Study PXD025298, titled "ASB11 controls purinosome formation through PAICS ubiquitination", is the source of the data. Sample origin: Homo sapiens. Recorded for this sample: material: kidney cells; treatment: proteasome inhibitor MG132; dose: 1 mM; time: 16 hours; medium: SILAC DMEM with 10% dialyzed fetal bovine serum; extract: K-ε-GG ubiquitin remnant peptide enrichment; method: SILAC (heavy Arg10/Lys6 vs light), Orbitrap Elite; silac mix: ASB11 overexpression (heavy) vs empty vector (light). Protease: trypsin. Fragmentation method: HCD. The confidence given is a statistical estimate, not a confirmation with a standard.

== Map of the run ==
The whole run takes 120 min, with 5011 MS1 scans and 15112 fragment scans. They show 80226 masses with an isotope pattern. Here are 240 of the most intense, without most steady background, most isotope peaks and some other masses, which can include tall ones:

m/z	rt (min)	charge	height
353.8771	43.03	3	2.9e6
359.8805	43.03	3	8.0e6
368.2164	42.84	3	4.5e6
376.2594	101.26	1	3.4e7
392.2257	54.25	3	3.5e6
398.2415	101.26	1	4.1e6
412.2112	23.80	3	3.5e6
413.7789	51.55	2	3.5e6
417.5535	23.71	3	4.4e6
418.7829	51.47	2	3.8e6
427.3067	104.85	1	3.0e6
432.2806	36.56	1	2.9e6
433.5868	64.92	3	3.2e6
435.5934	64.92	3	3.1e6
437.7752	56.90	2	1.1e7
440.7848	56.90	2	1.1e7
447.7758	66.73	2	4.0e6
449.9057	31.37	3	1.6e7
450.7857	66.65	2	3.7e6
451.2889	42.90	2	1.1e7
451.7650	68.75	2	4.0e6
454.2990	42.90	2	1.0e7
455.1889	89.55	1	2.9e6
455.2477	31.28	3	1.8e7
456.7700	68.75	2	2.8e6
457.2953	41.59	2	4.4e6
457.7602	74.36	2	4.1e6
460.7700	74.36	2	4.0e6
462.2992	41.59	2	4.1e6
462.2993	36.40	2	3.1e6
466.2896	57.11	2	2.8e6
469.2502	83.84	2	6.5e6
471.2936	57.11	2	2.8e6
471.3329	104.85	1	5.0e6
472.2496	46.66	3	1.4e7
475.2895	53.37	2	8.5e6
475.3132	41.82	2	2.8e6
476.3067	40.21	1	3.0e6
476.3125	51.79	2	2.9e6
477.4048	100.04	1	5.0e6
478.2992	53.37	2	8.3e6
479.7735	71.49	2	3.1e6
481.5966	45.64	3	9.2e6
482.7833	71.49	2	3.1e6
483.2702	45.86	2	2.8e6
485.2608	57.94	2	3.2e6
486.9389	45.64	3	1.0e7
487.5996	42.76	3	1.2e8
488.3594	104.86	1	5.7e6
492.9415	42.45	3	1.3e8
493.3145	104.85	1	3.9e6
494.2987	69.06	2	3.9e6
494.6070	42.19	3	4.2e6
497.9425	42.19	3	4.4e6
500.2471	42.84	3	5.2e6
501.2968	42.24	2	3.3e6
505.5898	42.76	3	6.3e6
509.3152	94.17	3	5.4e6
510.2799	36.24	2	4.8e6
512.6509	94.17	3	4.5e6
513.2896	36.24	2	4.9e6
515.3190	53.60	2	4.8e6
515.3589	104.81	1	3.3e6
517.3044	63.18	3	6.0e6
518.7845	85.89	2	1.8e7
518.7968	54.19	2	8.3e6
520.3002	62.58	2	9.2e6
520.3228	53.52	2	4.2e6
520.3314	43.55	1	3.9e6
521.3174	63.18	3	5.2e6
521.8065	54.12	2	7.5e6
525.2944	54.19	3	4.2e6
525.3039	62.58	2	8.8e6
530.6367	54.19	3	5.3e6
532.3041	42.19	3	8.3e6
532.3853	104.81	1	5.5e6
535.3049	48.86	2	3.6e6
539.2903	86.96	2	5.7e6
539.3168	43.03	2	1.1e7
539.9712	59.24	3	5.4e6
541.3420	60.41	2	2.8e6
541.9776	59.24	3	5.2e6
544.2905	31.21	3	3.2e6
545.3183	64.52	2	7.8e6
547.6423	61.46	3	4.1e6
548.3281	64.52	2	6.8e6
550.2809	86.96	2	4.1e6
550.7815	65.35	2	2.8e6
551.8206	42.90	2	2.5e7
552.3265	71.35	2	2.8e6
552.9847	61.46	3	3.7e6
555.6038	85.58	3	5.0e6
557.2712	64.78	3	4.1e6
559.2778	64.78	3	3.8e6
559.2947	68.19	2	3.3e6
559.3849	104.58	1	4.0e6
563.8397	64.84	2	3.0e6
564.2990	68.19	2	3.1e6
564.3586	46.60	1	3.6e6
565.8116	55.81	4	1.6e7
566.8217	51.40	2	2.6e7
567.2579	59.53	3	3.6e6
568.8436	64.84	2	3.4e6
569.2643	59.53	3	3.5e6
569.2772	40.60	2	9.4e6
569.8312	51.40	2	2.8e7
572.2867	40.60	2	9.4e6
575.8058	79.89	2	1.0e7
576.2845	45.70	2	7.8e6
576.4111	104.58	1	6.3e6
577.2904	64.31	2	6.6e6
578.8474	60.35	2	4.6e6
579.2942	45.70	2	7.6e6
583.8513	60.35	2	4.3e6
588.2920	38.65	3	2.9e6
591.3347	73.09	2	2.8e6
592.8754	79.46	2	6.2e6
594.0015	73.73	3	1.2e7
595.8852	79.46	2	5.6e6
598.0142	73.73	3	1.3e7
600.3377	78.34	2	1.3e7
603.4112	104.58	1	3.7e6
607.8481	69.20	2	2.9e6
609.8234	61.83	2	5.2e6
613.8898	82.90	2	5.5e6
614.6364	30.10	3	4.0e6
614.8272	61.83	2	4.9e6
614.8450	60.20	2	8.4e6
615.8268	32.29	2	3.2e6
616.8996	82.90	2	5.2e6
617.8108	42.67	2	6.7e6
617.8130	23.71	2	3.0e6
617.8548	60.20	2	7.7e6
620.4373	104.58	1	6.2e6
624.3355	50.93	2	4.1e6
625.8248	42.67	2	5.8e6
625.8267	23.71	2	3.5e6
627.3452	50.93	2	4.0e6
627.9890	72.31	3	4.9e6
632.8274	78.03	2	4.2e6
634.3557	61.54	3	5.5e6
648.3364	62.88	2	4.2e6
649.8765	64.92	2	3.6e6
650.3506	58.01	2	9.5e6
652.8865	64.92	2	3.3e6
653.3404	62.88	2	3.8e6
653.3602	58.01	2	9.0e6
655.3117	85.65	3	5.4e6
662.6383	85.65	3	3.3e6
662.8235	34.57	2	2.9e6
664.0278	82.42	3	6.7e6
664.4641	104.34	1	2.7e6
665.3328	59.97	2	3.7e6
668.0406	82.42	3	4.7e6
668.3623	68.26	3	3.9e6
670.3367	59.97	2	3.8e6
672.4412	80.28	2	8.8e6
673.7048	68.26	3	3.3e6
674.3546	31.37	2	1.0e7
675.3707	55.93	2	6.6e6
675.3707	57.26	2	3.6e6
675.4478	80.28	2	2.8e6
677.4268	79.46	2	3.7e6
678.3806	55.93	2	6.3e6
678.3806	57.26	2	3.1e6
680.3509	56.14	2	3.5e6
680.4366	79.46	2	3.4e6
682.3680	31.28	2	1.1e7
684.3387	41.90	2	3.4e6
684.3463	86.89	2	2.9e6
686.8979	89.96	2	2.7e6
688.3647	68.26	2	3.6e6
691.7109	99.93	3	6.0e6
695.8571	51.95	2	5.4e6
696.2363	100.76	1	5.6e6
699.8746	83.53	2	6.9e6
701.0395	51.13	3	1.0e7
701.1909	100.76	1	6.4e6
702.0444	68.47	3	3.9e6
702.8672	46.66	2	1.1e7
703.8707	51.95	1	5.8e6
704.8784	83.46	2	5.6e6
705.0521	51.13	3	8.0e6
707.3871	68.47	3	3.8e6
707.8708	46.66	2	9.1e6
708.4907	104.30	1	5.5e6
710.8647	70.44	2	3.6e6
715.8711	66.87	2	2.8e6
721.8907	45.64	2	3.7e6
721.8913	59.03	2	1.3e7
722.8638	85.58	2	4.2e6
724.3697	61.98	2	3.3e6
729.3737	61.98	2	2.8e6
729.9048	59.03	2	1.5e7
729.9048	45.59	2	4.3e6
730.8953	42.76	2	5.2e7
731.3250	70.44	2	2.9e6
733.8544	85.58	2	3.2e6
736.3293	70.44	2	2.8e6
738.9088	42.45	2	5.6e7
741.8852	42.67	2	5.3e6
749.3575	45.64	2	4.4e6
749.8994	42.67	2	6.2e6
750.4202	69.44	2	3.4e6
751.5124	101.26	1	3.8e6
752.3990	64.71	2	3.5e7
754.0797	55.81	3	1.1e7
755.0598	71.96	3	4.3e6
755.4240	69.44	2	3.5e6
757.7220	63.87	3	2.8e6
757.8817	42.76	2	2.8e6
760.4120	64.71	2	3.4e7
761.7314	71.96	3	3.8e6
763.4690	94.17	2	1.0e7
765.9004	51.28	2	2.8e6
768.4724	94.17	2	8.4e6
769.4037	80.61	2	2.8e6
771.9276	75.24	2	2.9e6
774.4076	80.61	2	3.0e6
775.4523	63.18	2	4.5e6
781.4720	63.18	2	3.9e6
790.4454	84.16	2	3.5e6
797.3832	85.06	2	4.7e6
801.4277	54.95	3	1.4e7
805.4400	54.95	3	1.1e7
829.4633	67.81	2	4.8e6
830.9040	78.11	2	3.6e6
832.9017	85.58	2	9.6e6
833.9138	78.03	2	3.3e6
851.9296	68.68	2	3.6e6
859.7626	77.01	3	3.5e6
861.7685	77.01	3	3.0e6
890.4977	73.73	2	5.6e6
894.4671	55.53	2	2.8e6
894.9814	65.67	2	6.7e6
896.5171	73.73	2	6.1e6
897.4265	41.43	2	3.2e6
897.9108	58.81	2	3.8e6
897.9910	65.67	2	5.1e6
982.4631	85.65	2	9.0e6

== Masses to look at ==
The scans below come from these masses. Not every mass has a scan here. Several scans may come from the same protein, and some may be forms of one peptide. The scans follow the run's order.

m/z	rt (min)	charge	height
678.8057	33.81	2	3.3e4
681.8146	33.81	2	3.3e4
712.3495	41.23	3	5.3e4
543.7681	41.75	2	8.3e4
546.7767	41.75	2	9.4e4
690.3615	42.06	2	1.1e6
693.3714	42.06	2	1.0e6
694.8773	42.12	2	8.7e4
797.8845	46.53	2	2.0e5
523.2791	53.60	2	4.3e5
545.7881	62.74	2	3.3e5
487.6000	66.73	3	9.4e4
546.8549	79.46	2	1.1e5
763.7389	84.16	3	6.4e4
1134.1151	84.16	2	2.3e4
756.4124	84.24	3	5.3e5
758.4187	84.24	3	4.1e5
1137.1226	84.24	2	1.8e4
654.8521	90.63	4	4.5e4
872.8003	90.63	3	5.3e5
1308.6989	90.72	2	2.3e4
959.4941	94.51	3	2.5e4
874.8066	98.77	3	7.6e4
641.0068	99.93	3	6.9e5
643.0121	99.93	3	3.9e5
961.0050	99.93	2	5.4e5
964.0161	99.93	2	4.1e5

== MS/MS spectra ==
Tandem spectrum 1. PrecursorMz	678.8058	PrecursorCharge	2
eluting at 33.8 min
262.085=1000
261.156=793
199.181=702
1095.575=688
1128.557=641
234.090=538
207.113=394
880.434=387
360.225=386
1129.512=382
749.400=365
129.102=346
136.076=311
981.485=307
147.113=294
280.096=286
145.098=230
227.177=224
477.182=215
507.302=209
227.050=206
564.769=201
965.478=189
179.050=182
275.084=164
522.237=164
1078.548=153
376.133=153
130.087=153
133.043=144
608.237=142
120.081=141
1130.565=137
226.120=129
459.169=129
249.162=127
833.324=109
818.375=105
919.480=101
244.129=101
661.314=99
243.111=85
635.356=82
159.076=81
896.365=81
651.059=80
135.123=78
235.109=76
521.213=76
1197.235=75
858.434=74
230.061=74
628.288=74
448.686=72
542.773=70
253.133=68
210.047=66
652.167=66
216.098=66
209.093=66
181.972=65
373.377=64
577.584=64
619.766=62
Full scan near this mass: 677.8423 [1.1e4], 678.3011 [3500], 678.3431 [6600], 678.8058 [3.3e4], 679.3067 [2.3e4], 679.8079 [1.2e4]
Marked peaks: 147.113 is y1, 261.156 is y2, 360.225 is y3, 507.302 is y4, 635.356 is y5, 749.400 is y6, 880.434 is y7, 981.485 is y8, 628.288 is y10^2+, 262.085 is b2, 376.133 is b3, 477.182 is b4, 608.237 is b5, 129.102 is y1-H2O, 130.087 is y1-NH3, 244.129 is y2-NH3, 619.766 is y10-NH3^2+, 459.169 is b4-H2O, 833.324 is b7-NH3, 234.090 is a2, 216.098 is int. NT, 243.111 is int. NQ, 275.084 is int. C(cam)N, 120.081 is F immonium, 133.043 is C(cam) immonium
Ranking:
1. TC(cam)NTMNQFVNK (0.99)
Protein: COP9 signalosome complex subunit 6 (COPS6, Q7L5N1)

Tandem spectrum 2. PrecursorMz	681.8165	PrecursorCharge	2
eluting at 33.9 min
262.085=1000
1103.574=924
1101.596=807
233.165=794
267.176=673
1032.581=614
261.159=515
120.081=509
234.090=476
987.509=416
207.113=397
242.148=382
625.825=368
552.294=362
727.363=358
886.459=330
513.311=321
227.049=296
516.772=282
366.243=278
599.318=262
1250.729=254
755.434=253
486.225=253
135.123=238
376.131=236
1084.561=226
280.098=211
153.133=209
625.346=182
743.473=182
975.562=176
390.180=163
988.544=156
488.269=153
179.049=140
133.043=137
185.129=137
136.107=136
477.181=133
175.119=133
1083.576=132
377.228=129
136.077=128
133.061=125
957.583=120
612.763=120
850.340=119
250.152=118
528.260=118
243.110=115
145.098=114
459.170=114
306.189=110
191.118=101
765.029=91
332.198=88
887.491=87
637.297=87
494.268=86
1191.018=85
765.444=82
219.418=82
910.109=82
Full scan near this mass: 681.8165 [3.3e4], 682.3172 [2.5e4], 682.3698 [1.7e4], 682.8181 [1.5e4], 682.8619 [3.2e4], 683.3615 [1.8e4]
Relative to scan 1, the neutral mass is about 6.02 Da heavier. Recurring here: scan 1's b2, b3 and b4. Moved by the same mass: scan 1's y1 to 153.133, y2 to 267.176, y3 to 366.243, y4 to 513.311, y6 to 755.434.
Marked peaks: 153.133 is y1, 267.176 is y2, 366.243 is y3, 513.311 is y4, 755.434 is y6, 886.459 is y7, 987.509 is y8, 494.268 is y8^2+, 262.085 is b2, 376.131 is b3, 477.181 is b4, 850.340 is b7, 135.123 is y1-H2O, 136.107 is y1-NH3, 250.152 is y2-NH3, 1083.576 is y9-H2O, 1084.561 is y9-NH3, 459.170 is b4-H2O, 234.090 is a2, 390.180 is int. NQF, 120.081 is F immonium, 133.043 is C(cam) immonium
Ranking:
1. TC(cam)NTMNQFVNK(+6) (0.99)
Protein: COP9 signalosome complex subunit 6 (COPS6, Q7L5N1)

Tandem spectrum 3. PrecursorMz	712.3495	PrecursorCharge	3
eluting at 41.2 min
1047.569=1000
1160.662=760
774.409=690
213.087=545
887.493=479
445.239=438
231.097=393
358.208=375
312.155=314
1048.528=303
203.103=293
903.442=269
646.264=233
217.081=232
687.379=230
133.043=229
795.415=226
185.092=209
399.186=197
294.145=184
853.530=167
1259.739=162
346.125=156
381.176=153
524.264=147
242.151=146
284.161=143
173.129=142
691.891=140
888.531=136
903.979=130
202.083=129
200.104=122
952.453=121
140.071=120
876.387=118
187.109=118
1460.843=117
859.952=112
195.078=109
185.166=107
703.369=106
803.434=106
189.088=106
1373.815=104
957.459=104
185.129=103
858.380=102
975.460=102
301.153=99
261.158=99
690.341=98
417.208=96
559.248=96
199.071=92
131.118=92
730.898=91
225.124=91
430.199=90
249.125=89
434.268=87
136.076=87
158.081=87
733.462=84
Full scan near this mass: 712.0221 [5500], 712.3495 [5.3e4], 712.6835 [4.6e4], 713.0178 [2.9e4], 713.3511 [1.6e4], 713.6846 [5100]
Marked peaks: 261.158 is y2, 358.208 is y3, 445.239 is y4, 687.379 is y5, 774.409 is y6, 887.493 is y7, 524.264 is y8^2+, 730.898 is y12^2+, 795.415 is y13^2+, 859.952 is y14^2+, 903.442 is y15^2+, 231.097 is b2, 417.208 is b4, 876.387 is b8, 975.460 is b9, 213.087 is b2-H2O, 312.155 is b3-H2O, 399.186 is b4-H2O, 858.380 is b8-H2O, 203.103 is a2, 185.092 is int. SP, 187.109 is int. VS, 189.088 is int. SE-CO, 199.071 is int. SE-H2O, 202.083 is int. SN, 217.081 is int. SE, 301.153 is int. SNV, 346.125 is int. SEE, 430.199 is int. ESNV, 133.043 is C(cam) immonium
Ranking:
1. ETVSEESNVLC(cam)LSK(gg)SPNK (0.99)
Protein: Elongation factor 2 (EEF2, P13639)

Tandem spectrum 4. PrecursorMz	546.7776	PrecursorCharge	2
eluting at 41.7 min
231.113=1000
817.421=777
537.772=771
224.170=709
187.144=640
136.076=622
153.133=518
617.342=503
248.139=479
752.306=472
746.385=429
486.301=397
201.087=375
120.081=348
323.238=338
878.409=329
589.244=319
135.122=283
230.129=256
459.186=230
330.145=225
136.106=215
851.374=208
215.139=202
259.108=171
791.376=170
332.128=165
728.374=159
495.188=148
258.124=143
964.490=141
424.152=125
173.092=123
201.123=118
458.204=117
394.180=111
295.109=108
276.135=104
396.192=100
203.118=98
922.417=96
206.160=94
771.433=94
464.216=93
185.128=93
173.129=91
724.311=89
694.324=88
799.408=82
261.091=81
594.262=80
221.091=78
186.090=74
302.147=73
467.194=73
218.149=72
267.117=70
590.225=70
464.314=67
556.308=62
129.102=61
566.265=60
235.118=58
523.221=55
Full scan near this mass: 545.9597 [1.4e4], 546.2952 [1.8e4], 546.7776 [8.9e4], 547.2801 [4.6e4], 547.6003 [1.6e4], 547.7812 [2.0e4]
Marked peaks: 153.133 is y1, 224.170 is y2, 323.238 is y3, 486.301 is y4, 617.342 is y5, 746.385 is y6, 817.421 is y7, 964.490 is y8, 276.135 is b2, 135.122 is y1-H2O, 136.106 is y1-NH3, 206.160 is y2-H2O, 728.374 is y6-H2O, 799.408 is y7-H2O, 258.124 is b2-H2O, 259.108 is b2-NH3, 330.145 is b3-NH3, 458.204 is b4-H2O, 459.186 is b4-NH3, 589.244 is b5-H2O, 590.225 is b5-NH3, 752.306 is b6-H2O, 851.374 is b7-H2O, 922.417 is b8-H2O, 248.139 is a2, 537.772 is prec-H2O^2+, 173.092 is int. AE-CO, 201.087 is int. AE, 261.091 is int. EM, 267.117 is int. MY-CO, 295.109 is int. MY, 332.128 is int. AEM, 394.180 is int. MYV, 424.152 is int. EMY, 495.188 is int. AEMY, 523.221 is int. EMYV, 120.081 is F immonium, 136.076 is Y immonium
Ranking:
1. QFAEMYVAK(+6) (0.99)
Protein: Elongation factor 2 (EEF2, P13639)

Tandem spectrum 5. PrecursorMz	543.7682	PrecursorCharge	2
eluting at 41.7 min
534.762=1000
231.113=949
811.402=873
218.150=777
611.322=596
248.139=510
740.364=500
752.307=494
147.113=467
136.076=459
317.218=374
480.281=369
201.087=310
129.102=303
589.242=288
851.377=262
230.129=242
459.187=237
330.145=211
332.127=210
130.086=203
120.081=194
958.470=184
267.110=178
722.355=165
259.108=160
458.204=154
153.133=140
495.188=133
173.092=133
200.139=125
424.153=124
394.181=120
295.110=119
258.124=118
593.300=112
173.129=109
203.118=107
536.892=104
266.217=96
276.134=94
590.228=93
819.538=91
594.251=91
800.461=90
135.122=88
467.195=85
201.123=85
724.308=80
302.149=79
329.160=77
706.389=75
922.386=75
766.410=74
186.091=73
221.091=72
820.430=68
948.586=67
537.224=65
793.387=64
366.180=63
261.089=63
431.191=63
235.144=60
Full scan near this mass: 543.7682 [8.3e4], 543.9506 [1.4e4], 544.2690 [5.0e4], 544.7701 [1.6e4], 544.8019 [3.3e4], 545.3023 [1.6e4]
Compared with scan 4, the neutral mass is about 6.02 Da lighter. Recurring here: that scan's b2. Moved by the same mass: scan 4's y1 to 147.113, y2 to 218.150, y3 to 317.218, y4 to 480.281, y5 to 611.322.
Marked peaks: 147.113 is y1, 218.150 is y2, 317.218 is y3, 480.281 is y4, 611.322 is y5, 740.364 is y6, 811.402 is y7, 958.470 is y8, 276.134 is b2, 129.102 is y1-H2O, 130.086 is y1-NH3, 200.139 is y2-H2O, 201.123 is y2-NH3, 722.355 is y6-H2O, 793.387 is y7-H2O, 258.124 is b2-H2O, 259.108 is b2-NH3, 329.160 is b3-H2O, 330.145 is b3-NH3, 458.204 is b4-H2O, 459.187 is b4-NH3, 589.242 is b5-H2O, 590.228 is b5-NH3, 752.307 is b6-H2O, 851.377 is b7-H2O, 248.139 is a2, 534.762 is prec-H2O^2+, 173.092 is int. AE-CO, 201.087 is int. AE, 261.089 is int. EM, 295.110 is int. MY, 332.127 is int. AEM, 394.181 is int. MYV, 424.153 is int. EMY, 495.188 is int. AEMY, 120.081 is F immonium, 136.076 is Y immonium
Ranking:
1. QFAEMYVAK (0.99)
Protein: Elongation factor 2 (EEF2, P13639)

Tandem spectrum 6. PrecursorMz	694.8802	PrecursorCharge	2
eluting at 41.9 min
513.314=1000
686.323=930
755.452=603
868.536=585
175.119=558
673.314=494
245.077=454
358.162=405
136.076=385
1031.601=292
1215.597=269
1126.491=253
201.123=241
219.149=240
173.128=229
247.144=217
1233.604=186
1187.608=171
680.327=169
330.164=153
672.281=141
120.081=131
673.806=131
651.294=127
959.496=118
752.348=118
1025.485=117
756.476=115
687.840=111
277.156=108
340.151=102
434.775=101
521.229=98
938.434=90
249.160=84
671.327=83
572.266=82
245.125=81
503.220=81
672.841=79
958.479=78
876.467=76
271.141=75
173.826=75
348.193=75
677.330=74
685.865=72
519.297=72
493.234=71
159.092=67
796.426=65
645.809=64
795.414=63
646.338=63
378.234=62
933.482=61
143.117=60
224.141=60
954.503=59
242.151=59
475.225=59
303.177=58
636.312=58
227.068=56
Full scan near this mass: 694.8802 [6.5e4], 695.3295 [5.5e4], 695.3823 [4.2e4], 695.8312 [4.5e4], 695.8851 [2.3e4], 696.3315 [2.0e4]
Marked peaks: 175.119 is y1, 303.177 is y2, 513.314 is y4, 755.452 is y5, 378.234 is y5^2+, 868.536 is y6, 434.775 is y6^2+, 1031.601 is y7, 245.077 is b2, 358.162 is b3, 521.229 is b4, 227.068 is b2-H2O, 340.151 is b3-H2O, 503.220 is b4-H2O, 330.164 is a3, 493.234 is a4, 242.151 is int. IQ, 249.160 is int. LY-CO, 277.156 is int. LY, 519.297 is int. YLK(gg), 136.076 is Y immonium
Ranking:
1. EDLYLK(gg)PIQR (0.99)
Protein: Elongation factor 2 (EEF2, P13639)

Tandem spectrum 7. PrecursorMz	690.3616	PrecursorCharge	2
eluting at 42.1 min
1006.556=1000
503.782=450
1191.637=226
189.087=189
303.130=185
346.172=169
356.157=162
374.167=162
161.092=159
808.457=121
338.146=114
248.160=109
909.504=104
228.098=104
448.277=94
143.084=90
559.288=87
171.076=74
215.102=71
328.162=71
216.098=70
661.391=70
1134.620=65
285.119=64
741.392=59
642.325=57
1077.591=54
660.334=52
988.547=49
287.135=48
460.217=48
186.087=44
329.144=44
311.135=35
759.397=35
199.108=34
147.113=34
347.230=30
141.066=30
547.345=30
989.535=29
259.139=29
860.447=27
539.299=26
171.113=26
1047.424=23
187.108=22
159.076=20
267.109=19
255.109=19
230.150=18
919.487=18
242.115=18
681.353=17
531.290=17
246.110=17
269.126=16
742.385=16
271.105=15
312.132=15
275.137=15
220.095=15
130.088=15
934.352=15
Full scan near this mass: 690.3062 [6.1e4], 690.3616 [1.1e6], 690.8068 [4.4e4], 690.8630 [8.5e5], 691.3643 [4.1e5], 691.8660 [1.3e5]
Marked peaks: 147.113 is y1, 248.160 is y2, 347.230 is y3, 448.277 is y4, 547.345 is y5, 661.391 is y6, 808.457 is y7, 909.504 is y8, 1006.556 is y9, 503.782 is y9^2+, 1077.591 is y10, 539.299 is y10^2+, 1134.620 is y11, 1191.637 is y12, 189.087 is b2, 246.110 is b3, 303.130 is b4, 374.167 is b5, 130.088 is y1-NH3, 230.150 is y2-H2O, 988.547 is y9-H2O, 989.535 is y9-NH3, 171.076 is b2-H2O, 228.098 is b3-H2O, 285.119 is b4-H2O, 356.157 is b5-H2O, 161.092 is a2, 275.137 is a4, 346.172 is a5, 681.353 is prec-H2O^2+, 141.066 is int. TG-H2O, 159.076 is int. TG, 171.113 is int. PT-CO, 186.087 is int. GGA, 199.108 is int. PT, 216.098 is int. TGG, 287.135 is int. TGGA, 460.217 is int. PTFN, 559.288 is int. PTFNV, 660.334 is int. PTFNVT
Ranking:
1. STGGAPTFNVTVTK (0.99)
Protein: Profilin-1 (PFN1, P07737)

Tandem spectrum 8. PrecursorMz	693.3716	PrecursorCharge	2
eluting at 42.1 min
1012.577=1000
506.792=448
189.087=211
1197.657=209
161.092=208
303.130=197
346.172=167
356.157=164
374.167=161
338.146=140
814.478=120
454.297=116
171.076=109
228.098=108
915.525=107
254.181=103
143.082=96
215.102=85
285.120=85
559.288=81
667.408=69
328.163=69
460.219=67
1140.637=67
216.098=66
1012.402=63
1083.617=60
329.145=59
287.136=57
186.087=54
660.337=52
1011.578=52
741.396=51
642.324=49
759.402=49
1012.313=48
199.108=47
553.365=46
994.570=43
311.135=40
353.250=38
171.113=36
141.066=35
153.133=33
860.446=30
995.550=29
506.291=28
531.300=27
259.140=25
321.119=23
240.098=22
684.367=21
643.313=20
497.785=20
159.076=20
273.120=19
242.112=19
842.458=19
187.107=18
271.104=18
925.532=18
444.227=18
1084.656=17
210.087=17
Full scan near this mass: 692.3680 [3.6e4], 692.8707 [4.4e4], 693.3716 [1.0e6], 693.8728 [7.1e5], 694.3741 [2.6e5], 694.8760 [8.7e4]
Against scan 7, this peptide measures about 6.02 Da heavier. Recurring here: scan 7's b2, b4 and b5. Moved by the same mass: that scan's y1 to 153.133, y2 to 254.181, y3 to 353.250, y4 to 454.297, y5 to 553.365.
Marked peaks: 153.133 is y1, 254.181 is y2, 353.250 is y3, 454.297 is y4, 553.365 is y5, 667.408 is y6, 814.478 is y7, 915.525 is y8, 1012.577 is y9, 506.792 is y9^2+, 1083.617 is y10, 1140.637 is y11, 1197.657 is y12, 189.087 is b2, 303.130 is b4, 374.167 is b5, 994.570 is y9-H2O, 995.550 is y9-NH3, 497.785 is y9-H2O^2+, 171.076 is b2-H2O, 228.098 is b3-H2O, 285.120 is b4-H2O, 356.157 is b5-H2O, 161.092 is a2, 346.172 is a5, 684.367 is prec-H2O^2+, 141.066 is int. TG-H2O, 159.076 is int. TG, 171.113 is int. PT-CO, 186.087 is int. GGA, 199.108 is int. PT, 216.098 is int. TGG, 287.136 is int. TGGA, 460.219 is int. PTFN, 559.288 is int. PTFNV, 660.337 is int. PTFNVT
Ranking:
1. STGGAPTFNVTVTK(+6) (0.99)
Protein: Profilin-1 (PFN1, P07737)

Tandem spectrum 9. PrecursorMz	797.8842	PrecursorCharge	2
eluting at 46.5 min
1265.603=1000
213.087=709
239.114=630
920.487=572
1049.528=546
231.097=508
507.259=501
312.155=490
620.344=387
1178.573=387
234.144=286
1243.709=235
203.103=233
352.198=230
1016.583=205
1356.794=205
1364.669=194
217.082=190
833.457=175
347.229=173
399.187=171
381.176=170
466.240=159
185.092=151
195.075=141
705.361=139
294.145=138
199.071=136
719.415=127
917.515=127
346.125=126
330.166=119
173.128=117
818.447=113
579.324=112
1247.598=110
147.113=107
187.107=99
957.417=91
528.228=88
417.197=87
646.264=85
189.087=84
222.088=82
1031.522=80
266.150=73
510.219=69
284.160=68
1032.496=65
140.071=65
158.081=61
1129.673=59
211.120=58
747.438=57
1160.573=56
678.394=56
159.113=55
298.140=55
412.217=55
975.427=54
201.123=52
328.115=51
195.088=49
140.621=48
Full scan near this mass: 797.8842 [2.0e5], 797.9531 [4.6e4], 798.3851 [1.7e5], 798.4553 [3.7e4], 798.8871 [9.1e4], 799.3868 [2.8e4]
Compared with scan 3, the neutral mass is about 540.27 Da lighter. Recurring here: scan 3's b2 and b4. Moved by the same mass: scan 3's y7 to 347.229 (y3 here).
Marked peaks: 147.113 is y1, 234.144 is y2, 347.229 is y3, 507.259 is y4, 620.344 is y5, 719.415 is y6, 833.457 is y7, 920.487 is y8, 1049.528 is y9, 1178.573 is y10, 1265.603 is y11, 1364.669 is y12, 231.097 is b2, 330.166 is b3, 417.197 is b4, 975.427 is b9, 1031.522 is y9-H2O, 1032.496 is y9-NH3, 1247.598 is y11-H2O, 213.087 is b2-H2O, 312.155 is b3-H2O, 399.187 is b4-H2O, 528.228 is b5-H2O, 957.417 is b9-H2O, 203.103 is a2, 159.113 is int. VS-CO, 173.128 is int. TV-CO, 187.107 is int. VS, 189.087 is int. SE-CO, 199.071 is int. SE-H2O, 201.123 is int. TV, 217.082 is int. SE, 328.115 is int. SEE-H2O, 346.125 is int. SEE
Ranking:
1. ETVSEESNVLC(cam)LSK (0.99)
Protein: Elongation factor 2 (EEF2, P13639)

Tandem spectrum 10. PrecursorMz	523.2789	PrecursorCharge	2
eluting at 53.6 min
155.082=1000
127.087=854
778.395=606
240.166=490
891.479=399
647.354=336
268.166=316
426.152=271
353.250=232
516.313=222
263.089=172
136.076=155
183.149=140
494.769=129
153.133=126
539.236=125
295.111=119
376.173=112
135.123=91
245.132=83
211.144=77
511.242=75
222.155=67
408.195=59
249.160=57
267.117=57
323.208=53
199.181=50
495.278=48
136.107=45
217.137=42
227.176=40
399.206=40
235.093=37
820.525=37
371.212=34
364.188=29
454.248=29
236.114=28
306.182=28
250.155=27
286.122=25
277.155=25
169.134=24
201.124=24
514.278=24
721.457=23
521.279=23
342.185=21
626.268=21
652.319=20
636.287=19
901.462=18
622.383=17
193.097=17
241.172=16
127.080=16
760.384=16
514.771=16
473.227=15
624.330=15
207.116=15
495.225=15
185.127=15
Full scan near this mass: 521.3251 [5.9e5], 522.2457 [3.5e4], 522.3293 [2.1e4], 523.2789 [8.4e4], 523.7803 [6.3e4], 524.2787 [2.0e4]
Marked peaks: 153.133 is y1, 240.166 is y2, 353.250 is y3, 516.313 is y4, 647.354 is y5, 778.395 is y6, 891.479 is y7, 494.769 is y8^2+, 155.082 is b2, 268.166 is b3, 399.206 is b4, 135.123 is y1-H2O, 136.107 is y1-NH3, 222.155 is y2-H2O, 760.384 is y6-H2O, 250.155 is b3-H2O, 127.087 is a2, 371.212 is a4, 514.278 is prec-H2O^2+, 514.771 is prec-NH3^2+, 183.149 is int. PL-CO, 201.124 is int. IS, 211.144 is int. PL, 217.137 is int. LM-CO, 235.093 is int. MM-CO, 245.132 is int. LM, 249.160 is int. YI-CO, 263.089 is int. MM, 267.117 is int. MY-CO, 277.155 is int. YI, 295.111 is int. MY, 342.185 is int. PLM, 364.188 is int. YIS, 376.173 is int. LMM, 408.195 is int. MYI, 426.152 is int. MMY, 473.227 is int. PLMM, 495.225 is int. MYIS, 539.236 is int. LMMY, 636.287 is int. PLMMY, 136.076 is Y immonium, 241.172 is y2 isotope, 495.278 is y8^2+ isotope
Ranking:
1. GPLMMYISK(+6) (0.99)
Protein: Elongation factor 2 (EEF2, P13639)

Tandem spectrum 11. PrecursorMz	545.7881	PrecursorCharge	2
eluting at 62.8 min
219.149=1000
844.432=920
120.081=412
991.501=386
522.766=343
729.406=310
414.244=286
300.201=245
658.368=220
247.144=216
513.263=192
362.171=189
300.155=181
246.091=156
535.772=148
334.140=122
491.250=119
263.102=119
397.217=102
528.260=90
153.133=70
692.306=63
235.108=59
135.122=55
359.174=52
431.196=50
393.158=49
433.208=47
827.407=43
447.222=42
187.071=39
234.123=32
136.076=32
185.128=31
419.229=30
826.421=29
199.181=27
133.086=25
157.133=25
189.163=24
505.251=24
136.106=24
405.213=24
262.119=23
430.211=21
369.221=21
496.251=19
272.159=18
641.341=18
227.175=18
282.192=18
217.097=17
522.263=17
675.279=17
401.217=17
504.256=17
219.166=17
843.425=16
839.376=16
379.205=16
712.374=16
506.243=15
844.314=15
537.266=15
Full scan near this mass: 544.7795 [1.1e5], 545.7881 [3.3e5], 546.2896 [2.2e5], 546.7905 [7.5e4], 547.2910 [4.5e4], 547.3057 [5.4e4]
Marked peaks: 153.133 is y1, 300.201 is y2, 414.244 is y3, 658.368 is y5, 729.406 is y6, 844.432 is y7, 991.501 is y8, 496.251 is y8^2+, 247.144 is b2, 362.171 is b3, 433.208 is b4, 135.122 is y1-H2O, 136.106 is y1-NH3, 282.192 is y2-H2O, 397.217 is y3-NH3, 528.260 is y4-NH3, 641.341 is y5-NH3, 712.374 is y6-NH3, 826.421 is y7-H2O, 827.407 is y7-NH3, 219.149 is a2, 405.213 is a4, 157.133 is int. AI-CO, 185.128 is int. AI, 187.071 is int. DA, 234.123 is int. NF-CO, 235.108 is int. FD-CO, 246.091 is int. MN, 262.119 is int. NF, 263.102 is int. FD, 300.155 is int. DAI, 334.140 is int. FDA, 359.174 is int. IMN, 393.158 is int. MNF, 430.211 is int. AIMN, 431.196 is int. DAIM, 447.222 is int. FDAI, 506.243 is int. IMNF, 120.081 is F immonium
Ranking:
1. VFDAIMNFK(+6) (0.99)
Protein: Elongation factor 2 (EEF2, P13639)

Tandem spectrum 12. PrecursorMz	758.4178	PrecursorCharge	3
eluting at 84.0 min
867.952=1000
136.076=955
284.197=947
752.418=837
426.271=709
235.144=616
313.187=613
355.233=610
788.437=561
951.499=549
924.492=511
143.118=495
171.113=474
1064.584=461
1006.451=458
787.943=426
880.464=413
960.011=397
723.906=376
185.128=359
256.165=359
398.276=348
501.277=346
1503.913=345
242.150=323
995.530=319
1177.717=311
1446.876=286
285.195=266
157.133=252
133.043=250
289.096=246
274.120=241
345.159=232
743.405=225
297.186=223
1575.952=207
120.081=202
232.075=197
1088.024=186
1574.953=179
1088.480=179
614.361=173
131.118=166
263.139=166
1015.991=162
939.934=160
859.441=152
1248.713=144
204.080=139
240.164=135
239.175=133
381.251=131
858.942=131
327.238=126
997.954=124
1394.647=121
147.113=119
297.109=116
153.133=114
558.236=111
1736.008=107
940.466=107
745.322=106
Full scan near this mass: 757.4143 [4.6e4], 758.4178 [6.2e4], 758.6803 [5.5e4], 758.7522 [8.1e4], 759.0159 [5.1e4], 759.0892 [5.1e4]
Marked peaks: 153.133 is y1, 240.164 is y2, 297.186 is y3, 501.277 is y5, 614.361 is y6, 743.405 is y7, 880.464 is y8, 951.499 is y9, 1064.584 is y10, 1248.713 is y12, 723.906 is y14^2+, 752.418 is y15^2+, 787.943 is y16^2+, 867.952 is y17^2+, 960.011 is y19^2+, 995.530 is y20^2+, 171.113 is b2, 284.197 is b3, 355.233 is b4, 426.271 is b5, 924.492 is b10, 858.942 is y17-H2O^2+, 859.441 is y17-NH3^2+, 143.118 is a2, 327.238 is a4, 398.276 is a5, 157.133 is int. IA-CO, 185.128 is int. IA, 204.080 is int. C(cam)A-CO, 232.075 is int. C(cam)A, 256.165 is int. IAA, 274.120 is int. IC(cam), 289.096 is int. C(cam)AG, 345.159 is int. AIC(cam), 120.081 is F immonium, 133.043 is C(cam) immonium, 285.195 is b3 isotope, 788.437 is y16^2+ isotope
Ranking:
1. GLIAAIC(cam)AGPTALLAHEIGFGSK(+6) (0.99)
Protein: Parkinson disease protein 7 (PARK7, Q99497)

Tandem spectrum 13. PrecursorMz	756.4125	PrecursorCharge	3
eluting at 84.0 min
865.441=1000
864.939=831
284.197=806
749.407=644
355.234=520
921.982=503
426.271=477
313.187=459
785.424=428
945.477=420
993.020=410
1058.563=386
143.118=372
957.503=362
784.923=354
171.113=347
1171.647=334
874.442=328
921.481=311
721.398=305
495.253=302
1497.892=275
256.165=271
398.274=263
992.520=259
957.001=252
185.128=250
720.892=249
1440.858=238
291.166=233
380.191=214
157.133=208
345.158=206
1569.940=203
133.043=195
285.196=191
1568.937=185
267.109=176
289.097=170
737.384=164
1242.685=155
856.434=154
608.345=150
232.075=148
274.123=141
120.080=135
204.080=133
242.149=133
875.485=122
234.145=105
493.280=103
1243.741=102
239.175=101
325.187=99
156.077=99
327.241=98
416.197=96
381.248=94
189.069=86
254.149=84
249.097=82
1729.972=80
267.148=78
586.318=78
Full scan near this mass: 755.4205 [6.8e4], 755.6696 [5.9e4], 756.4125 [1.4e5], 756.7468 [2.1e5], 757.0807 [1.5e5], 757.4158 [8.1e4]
Relative to scan 12, this peptide measures about 6.02 Da lighter. Recurring here: scan 12's b2, b3, b4 and b5. Moved by the same mass: that scan's y2 to 234.145, y3 to 291.166, y5 to 495.253, y6 to 608.345, y7 to 737.384.
Marked peaks: 234.145 is y2, 291.166 is y3, 495.253 is y5, 608.345 is y6, 737.384 is y7, 874.442 is y8, 945.477 is y9, 1058.563 is y10, 1171.647 is y11, 1242.685 is y12, 720.892 is y14^2+, 749.407 is y15^2+, 784.923 is y16^2+, 864.939 is y17^2+, 921.481 is y18^2+, 957.001 is y19^2+, 992.520 is y20^2+, 171.113 is b2, 284.197 is b3, 355.234 is b4, 426.271 is b5, 856.434 is y8-H2O, 143.118 is a2, 327.241 is a4, 398.274 is a5, 157.133 is int. IA-CO, 185.128 is int. IA, 204.080 is int. C(cam)A-CO, 232.075 is int. C(cam)A, 249.097 is int. HE-H2O, 256.165 is int. IAA, 267.109 is int. HE, 274.123 is int. IC(cam), 289.097 is int. C(cam)AG, 345.158 is int. AIC(cam), 380.191 is int. HEI, 416.197 is int. AAIC(cam), 120.080 is F immonium, 133.043 is C(cam) immonium, 285.196 is b3 isotope, 721.398 is y14^2+ isotope, 785.424 is y16^2+ isotope, 865.441 is y17^2+ isotope, 921.982 is y18^2+ isotope, 957.503 is y19^2+ isotope, 993.020 is y20^2+ isotope
Ranking:
1. GLIAAIC(cam)AGPTALLAHEIGFGSK (0.99)
Protein: Parkinson disease protein 7 (PARK7, Q99497)

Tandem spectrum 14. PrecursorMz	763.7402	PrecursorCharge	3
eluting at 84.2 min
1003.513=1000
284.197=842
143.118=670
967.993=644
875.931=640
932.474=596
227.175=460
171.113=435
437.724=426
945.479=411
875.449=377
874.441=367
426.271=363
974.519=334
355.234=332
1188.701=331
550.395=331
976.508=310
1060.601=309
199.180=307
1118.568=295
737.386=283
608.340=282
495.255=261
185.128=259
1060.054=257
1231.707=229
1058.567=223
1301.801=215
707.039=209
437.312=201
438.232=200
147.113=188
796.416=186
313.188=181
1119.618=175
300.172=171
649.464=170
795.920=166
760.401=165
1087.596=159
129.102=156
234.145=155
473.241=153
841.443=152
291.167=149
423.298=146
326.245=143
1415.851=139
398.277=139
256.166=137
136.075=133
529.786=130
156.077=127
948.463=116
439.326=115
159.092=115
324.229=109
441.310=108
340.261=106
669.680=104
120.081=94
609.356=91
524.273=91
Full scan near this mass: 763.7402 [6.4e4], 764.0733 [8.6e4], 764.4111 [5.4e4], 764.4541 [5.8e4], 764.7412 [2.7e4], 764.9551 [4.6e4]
Marked peaks: no assignments
Ranking: no confident match

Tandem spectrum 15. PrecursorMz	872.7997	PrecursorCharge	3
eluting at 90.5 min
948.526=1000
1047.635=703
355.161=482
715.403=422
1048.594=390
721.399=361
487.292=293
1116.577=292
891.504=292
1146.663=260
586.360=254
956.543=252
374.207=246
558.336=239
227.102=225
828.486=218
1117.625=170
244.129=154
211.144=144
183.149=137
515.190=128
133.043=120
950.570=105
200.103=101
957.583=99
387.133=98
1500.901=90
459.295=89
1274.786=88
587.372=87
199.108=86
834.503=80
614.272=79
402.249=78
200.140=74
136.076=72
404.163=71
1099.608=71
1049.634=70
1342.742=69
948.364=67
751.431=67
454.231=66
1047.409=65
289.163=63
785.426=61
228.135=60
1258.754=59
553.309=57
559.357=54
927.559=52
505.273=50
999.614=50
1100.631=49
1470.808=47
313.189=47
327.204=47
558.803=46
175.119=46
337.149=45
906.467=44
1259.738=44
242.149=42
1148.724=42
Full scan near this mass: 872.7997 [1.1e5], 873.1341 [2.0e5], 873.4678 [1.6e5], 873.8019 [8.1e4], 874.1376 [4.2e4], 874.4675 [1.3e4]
Marked peaks: 175.119 is y1, 289.163 is y2, 402.249 is y3, 558.336 is y5, 721.399 is y6, 891.504 is y8, 948.526 is y9, 1146.663 is y11, 211.144 is b2, 374.207 is b3, 487.292 is b4, 586.360 is b5, 715.403 is b6, 828.486 is b7, 956.543 is b8, 1116.577 is b9, 183.149 is a2, 459.295 is a4, 199.108 is int. PE-CO, 200.140 is int. QV-CO, 227.102 is int. PE, 228.135 is int. QV, 242.149 is int. IQ, 313.189 is int. VVGG, 327.204 is int. QVV, 337.149 is int. PEQ-H2O, 355.161 is int. PEQ, 387.133 is int. C(cam)PE, 454.231 is int. PEQV, 505.273 is int. YLVE, 515.190 is int. QC(cam)PE, 133.043 is C(cam) immonium, 136.076 is Y immonium, 587.372 is b5 isotope
Ranking:
1. PIYLVEIQC(cam)PEQVVGGIYGVLNR (0.99)
Protein: Elongation factor 2 (EEF2, P13639)

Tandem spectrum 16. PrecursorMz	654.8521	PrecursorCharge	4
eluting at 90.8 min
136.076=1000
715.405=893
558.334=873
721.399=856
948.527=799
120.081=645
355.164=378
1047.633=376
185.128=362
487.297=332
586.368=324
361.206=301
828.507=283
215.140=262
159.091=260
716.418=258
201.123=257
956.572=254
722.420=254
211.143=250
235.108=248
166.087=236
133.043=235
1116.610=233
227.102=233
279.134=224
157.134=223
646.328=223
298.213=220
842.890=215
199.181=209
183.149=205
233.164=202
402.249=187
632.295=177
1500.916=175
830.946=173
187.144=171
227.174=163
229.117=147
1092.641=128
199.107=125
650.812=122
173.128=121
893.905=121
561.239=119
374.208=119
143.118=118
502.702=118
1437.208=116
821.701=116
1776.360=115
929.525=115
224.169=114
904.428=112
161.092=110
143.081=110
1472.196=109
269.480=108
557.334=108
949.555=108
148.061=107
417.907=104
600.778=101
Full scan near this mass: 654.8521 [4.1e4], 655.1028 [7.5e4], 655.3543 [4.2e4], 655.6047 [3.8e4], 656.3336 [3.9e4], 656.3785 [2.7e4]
Same neutral mass as scan 15, in a different charge state and at about the same time. Recurring here: scan 15's b3, b4, b5, b6, y3, y5, y6 and y9.
Marked peaks: 402.249 is y3, 558.334 is y5, 721.399 is y6, 361.206 is y6^2+, 948.527 is y9, 1047.633 is y10, 830.946 is y15^2+, 211.143 is b2, 374.208 is b3, 487.297 is b4, 586.368 is b5, 715.405 is b6, 828.507 is b7, 956.572 is b8, 1116.610 is b9, 183.149 is a2, 199.107 is int. PE-CO, 201.123 is int. VE-CO, 227.102 is int. PE, 229.117 is int. VE, 355.164 is int. PEQ, 133.043 is C(cam) immonium, 136.076 is Y immonium, 716.418 is b6 isotope
Ranking:
1. PIYLVEIQC(cam)PEQVVGGIYGVLNR (0.99)
Protein: Elongation factor 2 (EEF2, P13639)

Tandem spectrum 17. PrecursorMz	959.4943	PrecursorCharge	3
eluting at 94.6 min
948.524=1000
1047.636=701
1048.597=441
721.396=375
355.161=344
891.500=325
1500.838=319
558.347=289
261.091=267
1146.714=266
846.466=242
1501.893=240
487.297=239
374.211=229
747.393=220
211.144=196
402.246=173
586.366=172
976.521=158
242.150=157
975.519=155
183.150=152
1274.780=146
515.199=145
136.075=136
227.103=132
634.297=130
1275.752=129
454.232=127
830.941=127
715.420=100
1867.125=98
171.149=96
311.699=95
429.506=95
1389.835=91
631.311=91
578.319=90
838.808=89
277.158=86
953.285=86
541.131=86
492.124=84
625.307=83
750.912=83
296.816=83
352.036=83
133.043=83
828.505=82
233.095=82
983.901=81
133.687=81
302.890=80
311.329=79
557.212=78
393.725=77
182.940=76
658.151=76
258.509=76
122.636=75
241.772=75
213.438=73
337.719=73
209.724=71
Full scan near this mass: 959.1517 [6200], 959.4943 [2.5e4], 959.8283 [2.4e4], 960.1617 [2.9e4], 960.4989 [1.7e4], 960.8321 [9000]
Against scan 16, the neutral mass is about 260.08 Da heavier. Recurring here: that scan's y3, y5, y6, y9, y10 and y15^2+. Moved by the same mass: that scan's b3 to 634.297 (b5 here), b4 to 747.393 (b6 here), b5 to 846.466 (b7 here).
Marked peaks: 402.246 is y3, 558.347 is y5, 721.396 is y6, 891.500 is y8, 948.524 is y9, 1047.636 is y10, 1146.714 is y11, 1274.780 is y12, 1500.838 is y14, 750.912 is y14^2+, 830.941 is y15^2+, 261.091 is b2, 634.297 is b5, 747.393 is b6, 846.466 is b7, 975.519 is b8, 233.095 is a2, 183.150 is int. PI-CO, 211.144 is int. PI, 227.103 is int. EP, 242.150 is int. IQ, 277.158 is int. IY, 355.161 is int. PEQ, 374.211 is int. PIY, 454.232 is int. PEQV, 487.297 is int. PIYL, 515.199 is int. QC(cam)PE, 586.366 is int. PIYLV, 715.420 is int. PIYLVE, 133.043 is C(cam) immonium, 136.075 is Y immonium, 976.521 is b8 isotope
Ranking:
1. MEPIYLVEIQC(cam)PEQVVGGIYGVLNR (0.99)
Protein: Elongation factor 2 (EEF2, P13639)

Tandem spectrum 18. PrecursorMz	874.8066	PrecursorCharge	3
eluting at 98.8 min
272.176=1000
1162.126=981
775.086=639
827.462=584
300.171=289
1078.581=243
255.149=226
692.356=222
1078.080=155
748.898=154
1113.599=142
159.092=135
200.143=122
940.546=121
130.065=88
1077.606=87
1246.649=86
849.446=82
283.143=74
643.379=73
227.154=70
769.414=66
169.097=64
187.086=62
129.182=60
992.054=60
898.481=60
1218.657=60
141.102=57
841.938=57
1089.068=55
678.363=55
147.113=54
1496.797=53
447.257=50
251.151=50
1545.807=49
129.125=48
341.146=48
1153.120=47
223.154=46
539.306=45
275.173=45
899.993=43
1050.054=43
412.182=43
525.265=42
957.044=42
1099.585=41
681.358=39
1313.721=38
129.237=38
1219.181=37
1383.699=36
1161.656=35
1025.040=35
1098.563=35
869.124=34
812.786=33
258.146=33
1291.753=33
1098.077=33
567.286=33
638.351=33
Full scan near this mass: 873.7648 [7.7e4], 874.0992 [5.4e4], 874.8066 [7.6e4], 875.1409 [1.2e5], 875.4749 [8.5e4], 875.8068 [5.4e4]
Marked peaks: no assignments
Ranking: unassigned

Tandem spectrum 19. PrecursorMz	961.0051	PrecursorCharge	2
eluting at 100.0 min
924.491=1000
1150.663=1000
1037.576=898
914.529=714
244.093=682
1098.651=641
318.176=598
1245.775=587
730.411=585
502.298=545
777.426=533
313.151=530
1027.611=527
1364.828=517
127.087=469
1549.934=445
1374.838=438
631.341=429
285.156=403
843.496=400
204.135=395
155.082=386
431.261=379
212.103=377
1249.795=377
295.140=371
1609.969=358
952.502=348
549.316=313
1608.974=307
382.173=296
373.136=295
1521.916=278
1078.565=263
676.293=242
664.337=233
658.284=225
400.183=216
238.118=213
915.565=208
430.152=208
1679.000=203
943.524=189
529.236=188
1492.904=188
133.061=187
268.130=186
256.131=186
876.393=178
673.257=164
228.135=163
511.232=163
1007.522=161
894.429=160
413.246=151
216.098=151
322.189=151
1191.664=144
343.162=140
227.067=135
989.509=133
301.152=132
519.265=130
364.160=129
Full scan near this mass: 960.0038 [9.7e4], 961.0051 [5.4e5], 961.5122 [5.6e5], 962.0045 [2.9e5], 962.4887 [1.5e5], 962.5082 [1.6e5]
Marked peaks: 204.135 is y2, 318.176 is y3, 431.261 is y4, 502.298 is y5, 631.341 is y6, 730.411 is y7, 843.496 is y8, 914.529 is y9, 1027.611 is y10, 1098.651 is y11, 155.082 is b2, 212.103 is b3, 313.151 is b4, 400.183 is b5, 676.293 is b7, 301.152 is y3-NH3, 413.246 is y4-H2O, 295.140 is b4-H2O, 382.173 is b5-H2O, 529.236 is b6-H2O, 658.284 is b7-H2O, 876.393 is b9-H2O, 127.087 is a2, 285.156 is a4, 952.502 is prec-NH3^2+, 228.135 is int. LN, 238.118 is int. PGT-H2O, 256.131 is int. PGT, 343.162 is int. PGTS
Ranking:
1. GPGTSFEFALAIVEALNGK (0.99)
Protein: Parkinson disease protein 7 (PARK7, Q99497)

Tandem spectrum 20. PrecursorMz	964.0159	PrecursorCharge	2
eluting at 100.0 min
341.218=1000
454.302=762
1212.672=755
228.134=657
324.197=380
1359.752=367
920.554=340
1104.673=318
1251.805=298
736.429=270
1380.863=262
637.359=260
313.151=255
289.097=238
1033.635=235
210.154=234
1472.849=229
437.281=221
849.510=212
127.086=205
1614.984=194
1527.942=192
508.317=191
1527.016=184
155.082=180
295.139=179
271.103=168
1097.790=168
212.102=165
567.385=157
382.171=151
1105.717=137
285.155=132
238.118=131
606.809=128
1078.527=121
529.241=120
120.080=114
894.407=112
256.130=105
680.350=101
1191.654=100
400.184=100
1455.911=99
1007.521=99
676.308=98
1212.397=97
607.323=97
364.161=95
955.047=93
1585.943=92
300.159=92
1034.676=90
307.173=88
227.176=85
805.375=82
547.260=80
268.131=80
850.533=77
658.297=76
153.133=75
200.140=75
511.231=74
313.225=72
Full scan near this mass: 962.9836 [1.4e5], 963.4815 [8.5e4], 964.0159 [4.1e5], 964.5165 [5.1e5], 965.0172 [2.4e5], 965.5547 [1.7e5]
Compared with scan 19, the neutral mass is about 6.02 Da heavier. Recurring here: scan 19's b2, b3, b4 and b5. Moved by the same mass: that scan's y2 to 210.154, y3 to 324.197, y4 to 437.281, y5 to 508.317, y6 to 637.359.
Marked peaks: 153.133 is y1, 210.154 is y2, 324.197 is y3, 437.281 is y4, 508.317 is y5, 637.359 is y6, 736.429 is y7, 849.510 is y8, 920.554 is y9, 1033.635 is y10, 1104.673 is y11, 155.082 is b2, 212.102 is b3, 313.151 is b4, 400.184 is b5, 547.260 is b6, 894.407 is b9, 1078.527 is b11, 307.173 is y3-NH3, 295.139 is b4-H2O, 382.171 is b5-H2O, 529.241 is b6-H2O, 127.086 is a2, 285.155 is a4, 238.118 is int. PGT-H2O, 256.130 is int. PGT, 300.159 is int. VEA, 120.080 is F immonium
Ranking:
1. GPGTSFEFALAIVEALNGK(+6) (0.99)
Protein: Parkinson disease protein 7 (PARK7, Q99497)

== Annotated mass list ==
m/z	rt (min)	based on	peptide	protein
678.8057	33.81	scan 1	TC(cam)NTMNQFVNK	COPS6
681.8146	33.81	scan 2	TC(cam)NTMNQFVNK(+6)	COPS6
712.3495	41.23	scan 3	ETVSEESNVLC(cam)LSK(gg)SPNK	EEF2
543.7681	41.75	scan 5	QFAEMYVAK	EEF2
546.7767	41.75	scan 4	QFAEMYVAK(+6)	EEF2
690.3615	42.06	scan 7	STGGAPTFNVTVTK	PFN1
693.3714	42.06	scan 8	STGGAPTFNVTVTK(+6)	PFN1
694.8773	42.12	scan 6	EDLYLK(gg)PIQR	EEF2
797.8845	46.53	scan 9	ETVSEESNVLC(cam)LSK	EEF2
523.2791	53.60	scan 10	GPLMMYISK(+6)	EEF2
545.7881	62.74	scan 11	VFDAIMNFK(+6)	EEF2
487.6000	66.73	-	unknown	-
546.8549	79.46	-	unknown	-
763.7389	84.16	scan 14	unknown	-
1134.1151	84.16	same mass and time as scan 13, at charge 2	GLIAAIC(cam)AGPTALLAHEIGFGSK	PARK7
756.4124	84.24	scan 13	GLIAAIC(cam)AGPTALLAHEIGFGSK	PARK7
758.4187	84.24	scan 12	GLIAAIC(cam)AGPTALLAHEIGFGSK(+6)	PARK7
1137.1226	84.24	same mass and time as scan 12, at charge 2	GLIAAIC(cam)AGPTALLAHEIGFGSK(+6)	PARK7
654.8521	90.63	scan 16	PIYLVEIQC(cam)PEQVVGGIYGVLNR	EEF2
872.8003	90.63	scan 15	PIYLVEIQC(cam)PEQVVGGIYGVLNR	EEF2
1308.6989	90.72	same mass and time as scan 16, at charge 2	PIYLVEIQC(cam)PEQVVGGIYGVLNR	EEF2
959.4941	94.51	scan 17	MEPIYLVEIQC(cam)PEQVVGGIYGVLNR	EEF2
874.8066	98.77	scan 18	unknown	-
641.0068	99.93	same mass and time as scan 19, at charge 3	GPGTSFEFALAIVEALNGK	PARK7
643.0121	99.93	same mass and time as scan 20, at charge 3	GPGTSFEFALAIVEALNGK(+6)	PARK7
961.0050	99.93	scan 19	GPGTSFEFALAIVEALNGK	PARK7
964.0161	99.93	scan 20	GPGTSFEFALAIVEALNGK(+6)	PARK7

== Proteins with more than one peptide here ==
- Scans 3, 4, 5, 6, 9, 10, 11, 15, 16 and 17: 8 peptides of Elongation factor 2 (EEF2, P13639). These scans cover residues 227-235, 300-308, 392-400, 440-449, 581-598 and 741-765 of its 858 residues.
- Scans 12, 13, 19 and 20: 2 peptides of Parkinson disease protein 7 (PARK7, Q99497). These scans cover residues 100-122 and 157-175 of its 189 residues.